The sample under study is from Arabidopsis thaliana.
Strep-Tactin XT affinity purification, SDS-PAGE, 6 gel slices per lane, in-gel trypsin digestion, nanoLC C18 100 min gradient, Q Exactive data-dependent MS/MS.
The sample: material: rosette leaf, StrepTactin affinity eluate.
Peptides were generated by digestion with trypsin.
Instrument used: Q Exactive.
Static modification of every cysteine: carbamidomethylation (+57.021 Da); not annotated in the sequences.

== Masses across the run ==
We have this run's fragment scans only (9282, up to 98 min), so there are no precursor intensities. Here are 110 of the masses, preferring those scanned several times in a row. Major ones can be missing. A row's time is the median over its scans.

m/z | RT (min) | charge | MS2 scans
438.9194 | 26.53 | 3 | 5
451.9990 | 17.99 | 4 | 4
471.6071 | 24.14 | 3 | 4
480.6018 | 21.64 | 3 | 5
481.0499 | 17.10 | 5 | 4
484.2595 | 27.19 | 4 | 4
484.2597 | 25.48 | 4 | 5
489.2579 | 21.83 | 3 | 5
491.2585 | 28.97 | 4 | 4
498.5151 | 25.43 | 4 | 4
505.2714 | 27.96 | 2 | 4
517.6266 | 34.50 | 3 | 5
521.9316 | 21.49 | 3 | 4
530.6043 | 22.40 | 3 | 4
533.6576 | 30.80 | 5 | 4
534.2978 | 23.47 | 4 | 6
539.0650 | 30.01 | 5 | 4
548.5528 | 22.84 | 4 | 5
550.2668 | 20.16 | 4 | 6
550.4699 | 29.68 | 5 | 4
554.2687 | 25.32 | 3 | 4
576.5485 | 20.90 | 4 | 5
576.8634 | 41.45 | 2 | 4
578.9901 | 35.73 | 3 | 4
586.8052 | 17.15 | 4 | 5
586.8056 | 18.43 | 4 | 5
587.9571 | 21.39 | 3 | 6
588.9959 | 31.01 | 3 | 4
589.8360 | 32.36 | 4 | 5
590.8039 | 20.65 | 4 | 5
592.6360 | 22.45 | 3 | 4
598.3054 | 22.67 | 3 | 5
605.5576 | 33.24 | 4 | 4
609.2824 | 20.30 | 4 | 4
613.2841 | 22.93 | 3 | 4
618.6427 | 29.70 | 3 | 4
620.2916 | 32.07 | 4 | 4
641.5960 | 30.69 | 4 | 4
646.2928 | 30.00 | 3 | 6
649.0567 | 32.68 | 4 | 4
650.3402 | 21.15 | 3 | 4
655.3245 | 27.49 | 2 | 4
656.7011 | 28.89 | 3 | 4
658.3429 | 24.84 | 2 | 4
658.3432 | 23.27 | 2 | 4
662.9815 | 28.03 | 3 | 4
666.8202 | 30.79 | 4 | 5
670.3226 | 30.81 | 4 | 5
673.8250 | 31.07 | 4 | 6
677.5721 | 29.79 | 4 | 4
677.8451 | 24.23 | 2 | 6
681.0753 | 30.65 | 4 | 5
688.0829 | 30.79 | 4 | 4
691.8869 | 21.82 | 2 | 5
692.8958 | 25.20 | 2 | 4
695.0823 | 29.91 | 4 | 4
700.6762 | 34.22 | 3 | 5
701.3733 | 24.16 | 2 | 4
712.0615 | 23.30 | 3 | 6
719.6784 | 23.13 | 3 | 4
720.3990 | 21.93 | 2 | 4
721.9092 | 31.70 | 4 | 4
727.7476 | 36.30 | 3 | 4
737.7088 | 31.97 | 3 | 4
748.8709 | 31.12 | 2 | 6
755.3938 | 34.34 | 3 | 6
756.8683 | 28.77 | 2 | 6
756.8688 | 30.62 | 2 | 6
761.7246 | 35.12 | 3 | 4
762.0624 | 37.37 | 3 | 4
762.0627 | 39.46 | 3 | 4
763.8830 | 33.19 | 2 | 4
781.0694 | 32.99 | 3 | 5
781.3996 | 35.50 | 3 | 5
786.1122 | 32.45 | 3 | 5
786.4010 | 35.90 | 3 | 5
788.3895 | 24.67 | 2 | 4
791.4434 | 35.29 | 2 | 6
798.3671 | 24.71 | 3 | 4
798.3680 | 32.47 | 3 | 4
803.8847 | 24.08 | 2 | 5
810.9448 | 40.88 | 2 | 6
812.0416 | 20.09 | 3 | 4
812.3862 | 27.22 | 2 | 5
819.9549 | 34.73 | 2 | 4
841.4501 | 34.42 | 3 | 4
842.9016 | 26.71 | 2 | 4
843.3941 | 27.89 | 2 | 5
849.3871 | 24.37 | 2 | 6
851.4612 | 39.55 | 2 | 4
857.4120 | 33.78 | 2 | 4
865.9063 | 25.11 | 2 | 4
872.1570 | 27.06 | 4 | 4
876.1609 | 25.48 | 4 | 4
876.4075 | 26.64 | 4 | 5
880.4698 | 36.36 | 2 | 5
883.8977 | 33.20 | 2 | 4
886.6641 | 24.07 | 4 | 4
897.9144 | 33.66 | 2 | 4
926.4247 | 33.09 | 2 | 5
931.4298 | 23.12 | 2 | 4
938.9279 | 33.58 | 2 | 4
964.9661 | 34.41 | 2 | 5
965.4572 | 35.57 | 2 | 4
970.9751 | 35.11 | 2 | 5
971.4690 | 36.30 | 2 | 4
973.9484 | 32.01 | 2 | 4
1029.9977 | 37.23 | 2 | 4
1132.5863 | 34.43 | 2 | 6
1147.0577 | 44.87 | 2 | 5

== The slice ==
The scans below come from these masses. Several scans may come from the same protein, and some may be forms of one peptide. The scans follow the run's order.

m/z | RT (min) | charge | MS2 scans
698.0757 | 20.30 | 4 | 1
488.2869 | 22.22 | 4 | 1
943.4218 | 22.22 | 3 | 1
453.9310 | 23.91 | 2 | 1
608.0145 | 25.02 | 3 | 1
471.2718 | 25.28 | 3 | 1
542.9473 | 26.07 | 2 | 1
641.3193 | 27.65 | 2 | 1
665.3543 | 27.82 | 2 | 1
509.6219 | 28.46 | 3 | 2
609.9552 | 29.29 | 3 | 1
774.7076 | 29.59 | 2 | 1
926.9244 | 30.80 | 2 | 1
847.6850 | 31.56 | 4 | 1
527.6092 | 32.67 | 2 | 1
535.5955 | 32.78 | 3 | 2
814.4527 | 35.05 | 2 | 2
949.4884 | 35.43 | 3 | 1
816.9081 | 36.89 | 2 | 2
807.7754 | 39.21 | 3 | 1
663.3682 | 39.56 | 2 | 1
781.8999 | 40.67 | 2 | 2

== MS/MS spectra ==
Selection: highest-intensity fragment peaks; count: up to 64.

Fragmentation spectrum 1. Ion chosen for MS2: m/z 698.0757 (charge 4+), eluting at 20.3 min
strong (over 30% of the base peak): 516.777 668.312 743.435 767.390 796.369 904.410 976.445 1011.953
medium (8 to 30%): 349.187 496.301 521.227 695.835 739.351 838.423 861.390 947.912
Interpreted peaks: 349.187 y3 +SSR, 521.227 y5 +GD, 516.777 y9^2+, 695.835 y12^2+ +END, 739.351 y13^2+ +S, 796.369 y14^2+ +N, 904.410 y16^2+ +SE, 947.912 y17^2+ +S, 976.445 y18^2+ +G, 1011.953 y19^2+ +A, 668.312 b6, 767.390 b7 +V, 838.423 b8 +A
Best hit: ARNPNDVAGSSENSENDLRLEGDSSR - 90%
Source protein: Alpha,alpha-trehalose-phosphate synthase [UDP-forming] 1 (TPS1, Q9SYM4)

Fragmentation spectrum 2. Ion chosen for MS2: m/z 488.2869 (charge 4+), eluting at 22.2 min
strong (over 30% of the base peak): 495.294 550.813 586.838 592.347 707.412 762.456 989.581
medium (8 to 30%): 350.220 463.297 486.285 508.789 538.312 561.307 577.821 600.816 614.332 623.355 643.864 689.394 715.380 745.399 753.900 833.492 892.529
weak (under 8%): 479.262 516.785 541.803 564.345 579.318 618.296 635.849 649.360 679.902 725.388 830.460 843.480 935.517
Interpreted peaks: 707.412 y6, 892.529 y8 +GK, 989.581 y9 +P, 495.294 y9^2+, 623.355 y12^2+ +GAQ, 679.902 y13^2+ +L, 350.220 b3 +LHV, 592.347 b5 +IE, 762.456 b7 +LG, 833.492 b8 +A, 486.285 y9-H2O^2+, 550.813 y10-NH3^2+, 479.262 int(HVIE), 561.307 int(PSFTK), 614.332 int(PGKPSF)
Best hit: LHVIELGAQPGKPSFTKK - 99%
Source protein: Clathrin heavy chain 1 (CHC1, Q0WNJ6) (or a close relative)

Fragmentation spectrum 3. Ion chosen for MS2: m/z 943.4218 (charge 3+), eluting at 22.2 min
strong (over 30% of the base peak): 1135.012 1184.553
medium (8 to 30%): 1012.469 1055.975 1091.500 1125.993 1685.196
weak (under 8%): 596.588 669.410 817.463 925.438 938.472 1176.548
Interpreted peaks: 817.463 y8, 1176.548 y11 +DED, 925.438 y17^2+, 1012.469 y19^2+ +SS, 1055.975 y20^2+ +S, 1091.500 y21^2+ +A, 1135.012 y22^2+ +S, 1184.553 y23^2+ +V, 1125.993 y22-H2O^2+
Best hit: GSDNSVSASSSTAERESDEDSSNALAVR - 90%
Source protein: E3 ubiquitin-protein ligase UPL1 (UPL1, Q8GY23)

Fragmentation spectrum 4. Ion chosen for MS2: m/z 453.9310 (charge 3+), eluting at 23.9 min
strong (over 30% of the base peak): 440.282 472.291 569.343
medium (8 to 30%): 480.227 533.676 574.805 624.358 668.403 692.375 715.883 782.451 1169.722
Interpreted peaks: 472.291 y4, 569.343 y5 +P, 668.403 y6 +V, 782.451 y7 +N, 692.375 b6
Best hit: LVIDHNVPPSLR - 90%
Source protein: E3 ubiquitin-protein ligase UPL1 (UPL1, Q8GY23) (or a close relative)

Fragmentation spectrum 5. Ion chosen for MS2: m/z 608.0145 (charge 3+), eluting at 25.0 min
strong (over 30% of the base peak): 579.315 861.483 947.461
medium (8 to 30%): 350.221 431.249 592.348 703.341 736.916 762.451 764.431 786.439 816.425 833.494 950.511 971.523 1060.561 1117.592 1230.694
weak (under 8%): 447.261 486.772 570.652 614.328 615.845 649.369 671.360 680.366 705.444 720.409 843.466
Relative to scan 2, this peptide measures about 128.10 Da lighter. Recurring here: scan 2's b3, b5, b7 and b8. Shifted by that mass, divided by the ion's charge: that scan's y6 to 579.315 (y5 here), y8 to 764.431 (y7 here), y9 to 861.483 (y8 here), y9^2+ to 431.249 (y8^2+ here), y13^2+ to 615.845 (y12^2+ here).
Interpreted peaks: 579.315 y5, 764.431 y7 +GK, 861.483 y8 +P, 431.249 y8^2+, 1060.561 y10 +AQ, 1117.592 y11 +G, 1230.694 y12 +L, 615.845 y12^2+, 680.366 y13^2+ +E, 736.916 y14^2+ +I, 786.439 y15^2+ +V, 350.221 b3 +LHV, 592.348 b5 +IE, 762.451 b7 +LG, 833.494 b8 +A, 843.466 y8-H2O, 971.523 y9-H2O, 671.360 y13-H2O^2+, 614.328 int(PGKPSF)
Best hit: LHVIELGAQPGKPSFTK - 99%
Source protein: Clathrin heavy chain 1 (CHC1, Q0WNJ6) (or a close relative)

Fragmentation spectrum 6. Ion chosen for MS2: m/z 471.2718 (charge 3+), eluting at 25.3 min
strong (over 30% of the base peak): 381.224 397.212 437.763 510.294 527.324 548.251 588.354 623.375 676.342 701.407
Interpreted peaks: 397.212 y3 +YSK, 510.294 y4 +I, 623.375 y5 +L, 548.251 b4, 676.342 b5 +K
Best hit: REFDKILIYSK - 99%
Source protein: Clathrin heavy chain 1 (CHC1, Q0WNJ6) (or a close relative)

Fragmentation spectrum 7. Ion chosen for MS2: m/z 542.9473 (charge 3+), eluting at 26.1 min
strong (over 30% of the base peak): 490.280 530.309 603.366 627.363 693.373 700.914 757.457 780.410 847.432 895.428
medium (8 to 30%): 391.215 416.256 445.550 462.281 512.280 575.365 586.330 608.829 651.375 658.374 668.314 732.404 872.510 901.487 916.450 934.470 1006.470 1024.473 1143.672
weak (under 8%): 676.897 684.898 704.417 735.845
Interpreted peaks: 416.256 y3 +QLR, 530.309 y4 +N, 693.373 y5 +Y, 780.410 y6 +S, 895.428 y7 +D, 1024.473 y8 +E, 391.215 b3 +RAY, 490.280 b4 +V, 603.366 b5 +L, 732.404 b6 +E, 847.432 b7 +D, 934.470 b8 +S, 1006.470 y8-H2O, 586.330 b5-NH3, 916.450 b8-H2O, 704.417 a6
Best hit: RAYVLEDSYNQLR - 99%
Source protein: E3 ubiquitin-protein ligase UPL1 (UPL1, Q8GY23) (or a close relative)

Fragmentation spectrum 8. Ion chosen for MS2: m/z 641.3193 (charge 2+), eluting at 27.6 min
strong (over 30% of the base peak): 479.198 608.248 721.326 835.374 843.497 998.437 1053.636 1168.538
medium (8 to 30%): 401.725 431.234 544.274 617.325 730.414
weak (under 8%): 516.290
Interpreted peaks: 479.198 y4, 608.248 y5 +E, 721.326 y6 +I, 835.374 y7 +N, 998.437 y8 +Y, 1168.538 y10 +GI, 544.274 b5-NH3
Best hit: IGIYNIEGCSR - 99%
Source protein: Protein transport protein SEC31 homolog B (SEC31B, Q8L611)

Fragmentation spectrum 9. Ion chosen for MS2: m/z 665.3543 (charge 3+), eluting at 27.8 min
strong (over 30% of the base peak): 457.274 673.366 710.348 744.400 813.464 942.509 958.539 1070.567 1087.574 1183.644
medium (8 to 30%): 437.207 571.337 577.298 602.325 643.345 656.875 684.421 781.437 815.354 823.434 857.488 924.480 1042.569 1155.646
Interpreted peaks: no ion series assigned
Best hit: none found

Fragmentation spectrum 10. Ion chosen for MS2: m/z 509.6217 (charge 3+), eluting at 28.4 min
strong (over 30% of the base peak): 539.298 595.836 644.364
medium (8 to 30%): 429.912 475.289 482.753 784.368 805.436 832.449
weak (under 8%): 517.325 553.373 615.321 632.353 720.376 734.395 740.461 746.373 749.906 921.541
Interpreted peaks: 517.325 y4, 632.353 y5 +D, 482.753 y8^2+ +NFA, 539.298 y9^2+ +I, 595.836 y10^2+ +I, 644.364 y11^2+ +P, 429.912 y11^3+, 615.321 y5-NH3, 832.449 y7-H2O
Best hit: [Gln->pyro-Glu]-QKPIINFADSVRR - 99%
Source protein: Protein transport protein SEC31 homolog B (SEC31B, Q8L611)

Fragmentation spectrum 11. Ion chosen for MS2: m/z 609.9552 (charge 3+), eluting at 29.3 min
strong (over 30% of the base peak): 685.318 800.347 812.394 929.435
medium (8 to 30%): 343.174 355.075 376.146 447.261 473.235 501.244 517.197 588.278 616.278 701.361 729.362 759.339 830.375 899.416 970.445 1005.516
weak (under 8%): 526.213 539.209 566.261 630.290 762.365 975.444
Interpreted peaks: 473.235 y3 +YYK, 588.278 y4 +D, 685.318 y5 +P, 800.347 y6 +D, 899.416 y7 +V, 970.445 y8 +A, 501.244 b4, 616.278 b5 +D, 729.362 b6 +I, 929.435 b8 +EA, 701.361 a6, 539.209 int(PDYY)
Best hit: VTYHDIEAVDPDYYK - 99%
Source protein: E3 ubiquitin-protein ligase UPL1 (UPL1, Q8GY23) (or a close relative)

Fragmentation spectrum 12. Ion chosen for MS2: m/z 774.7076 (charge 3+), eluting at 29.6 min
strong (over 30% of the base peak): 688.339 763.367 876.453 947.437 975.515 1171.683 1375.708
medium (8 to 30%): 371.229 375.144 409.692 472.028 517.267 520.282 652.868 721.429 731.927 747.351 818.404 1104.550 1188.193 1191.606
Interpreted peaks: 520.282 y4, 763.367 y6 +NE, 876.453 y7 +L, 975.515 y8 +V, 1104.550 y9 +E, 1191.606 y10 +S, 688.339 y12^2+ +PS, 517.267 b5, 747.351 b7 +TE, 818.404 b8 +A, 409.692 b8^2+, 947.437 b9 +E, 371.229 y3-H2O
Best hit: AKETSTEAEPSSEVLNEMIEK - 99%
Source protein: Acetyl-coenzyme A carboxylase carboxyl transferase subunit alpha, chloroplastic (CAC3, Q9LD43)

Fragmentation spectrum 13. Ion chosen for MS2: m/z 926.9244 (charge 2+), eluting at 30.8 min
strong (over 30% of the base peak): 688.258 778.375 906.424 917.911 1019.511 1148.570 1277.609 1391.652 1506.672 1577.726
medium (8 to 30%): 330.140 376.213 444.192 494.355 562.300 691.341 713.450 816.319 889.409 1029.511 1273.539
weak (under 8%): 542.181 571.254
Interpreted peaks: 376.213 y4, 562.300 y5 +W, 691.341 y6 +E, 778.375 y7 +S, 906.424 y8 +Q, 1019.511 y9 +L, 1148.570 y10 +E, 1277.609 y11 +E, 1391.652 y12 +N, 1506.672 y13 +D, 1577.726 y14 +A, 889.409 y8-NH3, 330.140 b3-NH3, 444.192 b4-H2O, 688.258 b6-NH3, 816.319 b7-H2O, 1273.539 b11-H2O, 917.911 p-H2O^2+
Best hit: QFADNEELQSEWASAK - 99%
Source protein: Alpha-glucan phosphorylase 2, cytosolic (PHS2, Q9SD76)

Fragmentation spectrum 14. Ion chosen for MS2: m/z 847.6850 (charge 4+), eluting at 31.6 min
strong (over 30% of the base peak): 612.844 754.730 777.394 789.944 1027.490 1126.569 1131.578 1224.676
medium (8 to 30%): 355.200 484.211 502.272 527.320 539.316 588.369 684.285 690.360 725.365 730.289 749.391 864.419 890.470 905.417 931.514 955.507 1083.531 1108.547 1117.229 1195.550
Interpreted peaks: 588.369 y6, 931.514 y9 +DEV, 1224.676 y12 +PPV, 612.844 y12^2+, 789.944 y15^2+ +PKE, 1131.578 y21^2+, 754.730 y21^3+, 1027.490 b9, 1126.569 b10 +V, 905.417 b16^2+, 1108.547 b10-H2O, 355.200 int(EKP), 684.285 int(PQEEAE)
Best hit: LEDTEKPVDVPQEEAEPKEPPVDEVIAASVK - 60%; alternatively something unlisted - 40%
Source protein: E3 ubiquitin-protein ligase UPL1 (UPL1, Q8GY23) (or a close relative), if the peptide is right

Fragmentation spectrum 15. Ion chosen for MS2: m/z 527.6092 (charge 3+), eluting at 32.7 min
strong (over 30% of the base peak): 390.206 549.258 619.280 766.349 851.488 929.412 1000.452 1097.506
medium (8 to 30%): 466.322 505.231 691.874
Interpreted peaks: 390.206 y3 +SQR, 505.231 y4 +D, 619.280 y5 +N, 766.349 y6 +F, 929.412 y7 +Y, 1000.452 y8 +A, 1097.506 y9 +P, 549.258 y9^2+
Best hit: AVITVPAYFNDSQR - 99%
Source protein: Heat shock 70 kDa protein 6, chloroplastic (HSP70-6, Q9STW6) (or a close relative)

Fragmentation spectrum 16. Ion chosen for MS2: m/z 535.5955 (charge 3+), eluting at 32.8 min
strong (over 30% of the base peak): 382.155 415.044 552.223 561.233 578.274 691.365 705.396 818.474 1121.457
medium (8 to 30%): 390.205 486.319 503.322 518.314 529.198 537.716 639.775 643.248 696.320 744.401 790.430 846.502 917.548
Interpreted peaks: 390.205 y3 +SQR, 529.198 y4 +D[Cation:Al], 643.248 y5 +N, 1121.457 y9, 561.233 y9^2+, 552.223 y9-H2O^2+
Best hit: AVITVPAYFNDSQR + an aluminium ion in place of three protons (+23.958 Da) (site open) - 40%; alternatively something unlisted - 60%
Source protein: Heat shock 70 kDa protein 6, chloroplastic (HSP70-6, Q9STW6) (or a close relative), if the peptide is right

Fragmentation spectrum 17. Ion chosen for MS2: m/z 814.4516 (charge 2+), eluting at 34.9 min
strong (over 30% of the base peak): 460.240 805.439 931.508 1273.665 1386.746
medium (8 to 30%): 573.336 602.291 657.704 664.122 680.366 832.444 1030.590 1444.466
Interpreted peaks: 460.240 y4, 832.444 y8, 931.508 y9 +V, 1030.590 y10 +V, 1273.665 y12 +DQ, 1386.746 y13 +I, 680.366 b6-NH3, 805.439 p-H2O^2+
Best hit: QLIDQVVSTALPESK - 90%
Source protein: Clathrin heavy chain 1 (CHC1, Q0WNJ6) (or a close relative)

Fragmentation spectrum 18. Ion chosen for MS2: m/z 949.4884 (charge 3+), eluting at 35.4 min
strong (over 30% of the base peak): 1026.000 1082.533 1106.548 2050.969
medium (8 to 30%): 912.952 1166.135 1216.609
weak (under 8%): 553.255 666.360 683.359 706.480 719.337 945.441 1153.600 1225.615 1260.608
Interpreted peaks: 1106.548 y9, 912.952 y17^2+, 2050.969 y19 +PE, 1026.000 y19^2+, 1082.533 y20^2+ +I, 1260.608 y24^2+, 683.359 b7, 1216.609 y23-NH3^2+, 553.255 b6-NH3
Best hit: LNVADGIIPEPLGGAHADPSW[Dioxidation]TSQQIK - 35%; alternatively something unlisted - 65%
Source protein: Acetyl-coenzyme A carboxylase carboxyl transferase subunit alpha, chloroplastic (CAC3, Q9LD43), if the peptide is right

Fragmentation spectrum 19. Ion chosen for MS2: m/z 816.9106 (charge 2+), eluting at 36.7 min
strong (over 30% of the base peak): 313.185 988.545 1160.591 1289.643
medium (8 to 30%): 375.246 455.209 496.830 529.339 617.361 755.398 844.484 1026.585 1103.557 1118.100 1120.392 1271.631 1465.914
Interpreted peaks: 617.361 y5, 844.484 y7 +NL, 988.545 y9 +GS, 1103.557 y10 +D, 1160.591 y11 +G, 1289.643 y12 +E, 1271.631 y12-H2O, 455.209 b4-H2O
Best hit: ETIEGDGSNLLESLR - 90%
Source protein: Elongation factor-like 1 (At3g22980, A0A654F9U8)

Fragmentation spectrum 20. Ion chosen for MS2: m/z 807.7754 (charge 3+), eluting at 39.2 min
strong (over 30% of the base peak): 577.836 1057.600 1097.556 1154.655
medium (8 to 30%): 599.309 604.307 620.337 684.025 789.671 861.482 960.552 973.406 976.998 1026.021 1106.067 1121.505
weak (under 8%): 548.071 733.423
Interpreted peaks: 620.337 y6, 733.423 y7 +L, 861.482 y9 +GA, 960.552 y10 +V, 1057.600 y11 +P, 1154.655 y12 +P, 577.836 y12^2+, 599.309 int(PTATLD)
Best hit: QVSLPTATLDGPSPPVGALSSALSR - 90%
Source protein: 1-deoxy-D-xylulose-5-phosphate synthase, chloroplastic (DXS, Q38854)

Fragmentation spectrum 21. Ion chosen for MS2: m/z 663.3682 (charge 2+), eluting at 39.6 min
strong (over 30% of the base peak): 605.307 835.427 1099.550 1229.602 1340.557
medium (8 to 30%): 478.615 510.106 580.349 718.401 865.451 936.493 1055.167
Interpreted peaks: 605.307 y5, 718.401 y6 +I, 865.451 y7 +F, 936.493 y8 +A, 1099.550 y9 +Y
Best hit: IIYAFISNWAK - 99%
Source protein: Clathrin heavy chain 1 (CHC1, Q0WNJ6)

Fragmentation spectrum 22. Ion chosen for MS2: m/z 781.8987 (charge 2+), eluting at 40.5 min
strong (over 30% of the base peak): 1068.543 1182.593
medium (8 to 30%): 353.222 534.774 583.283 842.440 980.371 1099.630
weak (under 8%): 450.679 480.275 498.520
Interpreted peaks: 480.275 y4, 842.440 y7 +NTF, 1068.543 y9 +PE, 534.774 y9^2+, 1182.593 y10 +N, 583.283 y10-NH3^2+
Best hit: [Gln->pyro-Glu]-QAVVNPENTFFSVK - 90%
Source protein: Heat shock 70 kDa protein 6, chloroplastic (HSP70-6, Q9STW6) (or a close relative)

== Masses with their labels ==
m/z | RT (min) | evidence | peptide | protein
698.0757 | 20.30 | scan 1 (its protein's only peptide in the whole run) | ARNPNDVAGSSENSENDLRLEGDSSR | TPS1 (rests on one peptide)
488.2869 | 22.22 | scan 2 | LHVIELGAQPGKPSFTKK | CHC1 (or a close relative)
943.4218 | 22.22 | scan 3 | GSDNSVSASSSTAERESDEDSSNALAVR | UPL1
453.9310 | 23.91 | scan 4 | LVIDHNVPPSLR | UPL1 (or a close relative)
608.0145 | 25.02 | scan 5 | LHVIELGAQPGKPSFTK | CHC1 (or a close relative)
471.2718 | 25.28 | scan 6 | REFDKILIYSK | CHC1 (or a close relative)
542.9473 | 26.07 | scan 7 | RAYVLEDSYNQLR | UPL1 (or a close relative)
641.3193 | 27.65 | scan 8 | IGIYNIEGCSR | SEC31B
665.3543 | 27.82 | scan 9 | unknown | -
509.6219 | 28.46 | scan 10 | [Gln->pyro-Glu]-QKPIINFADSVRR | SEC31B
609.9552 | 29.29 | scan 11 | VTYHDIEAVDPDYYK | UPL1 (or a close relative)
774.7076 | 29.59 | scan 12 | AKETSTEAEPSSEVLNEMIEK | CAC3
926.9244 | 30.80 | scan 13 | QFADNEELQSEWASAK | PHS2
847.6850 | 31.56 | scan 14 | LEDTEKPVDVPQEEAEPKEPPVDEVIAASVK (uncertain) | UPL1 (or a close relative), if the peptide is right
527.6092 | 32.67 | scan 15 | AVITVPAYFNDSQR | HSP70-6 (or a close relative)
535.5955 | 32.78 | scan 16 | AVITVPAYFNDSQR and an aluminium ion in place of three protons (+23.958 Da), position not fixed by the fragments (only a guess) | HSP70-6 (or a close relative), if the peptide is right
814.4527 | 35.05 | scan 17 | QLIDQVVSTALPESK | CHC1 (or a close relative)
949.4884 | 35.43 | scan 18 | LNVADGIIPEPLGGAHADPSW[Dioxidation]TSQQIK (only a guess) | CAC3, if the peptide is right
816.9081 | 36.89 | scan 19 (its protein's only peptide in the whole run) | ETIEGDGSNLLESLR | Elongation factor-like 1 (A0A654F9U8) (rests on one peptide)
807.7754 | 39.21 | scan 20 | QVSLPTATLDGPSPPVGALSSALSR | DXS
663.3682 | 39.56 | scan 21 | IIYAFISNWAK | CHC1
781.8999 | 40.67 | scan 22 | [Gln->pyro-Glu]-QAVVNPENTFFSVK | HSP70-6 (or a close relative)

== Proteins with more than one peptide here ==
- Scans 2, 5, 6, 17 and 21: 5 peptides of Clathrin heavy chain 1 (CHC1, Q0WNJ6). These scans cover residues 242-259, 509-519, 983-997 and 1230-1240 of its 1705 residues. 4 of the peptides could also come from a close relative.
- Scans 3, 4, 7 and 11: 4 peptides of E3 ubiquitin-protein ligase UPL1 (UPL1, Q8GY23). These scans cover residues 232-243, 890-917, 3325-3337 and 3442-3456 of its 3681 residues. 3 of the peptides could also come from a close relative. Scan 14 may belong here too.
- Scans 8 and 10: 2 peptides of Protein transport protein SEC31 homolog B (SEC31B, Q8L611). These scans cover residues 205-217 and 331-341 of its 1104 residues.
- Scans 15 and 22: 2 peptides of Heat shock 70 kDa protein 6, chloroplastic (HSP70-6, Q9STW6). These scans cover residues 133-146 and 214-227 of its 718 residues. Each could also come from a close relative. Scan 16 may belong here too.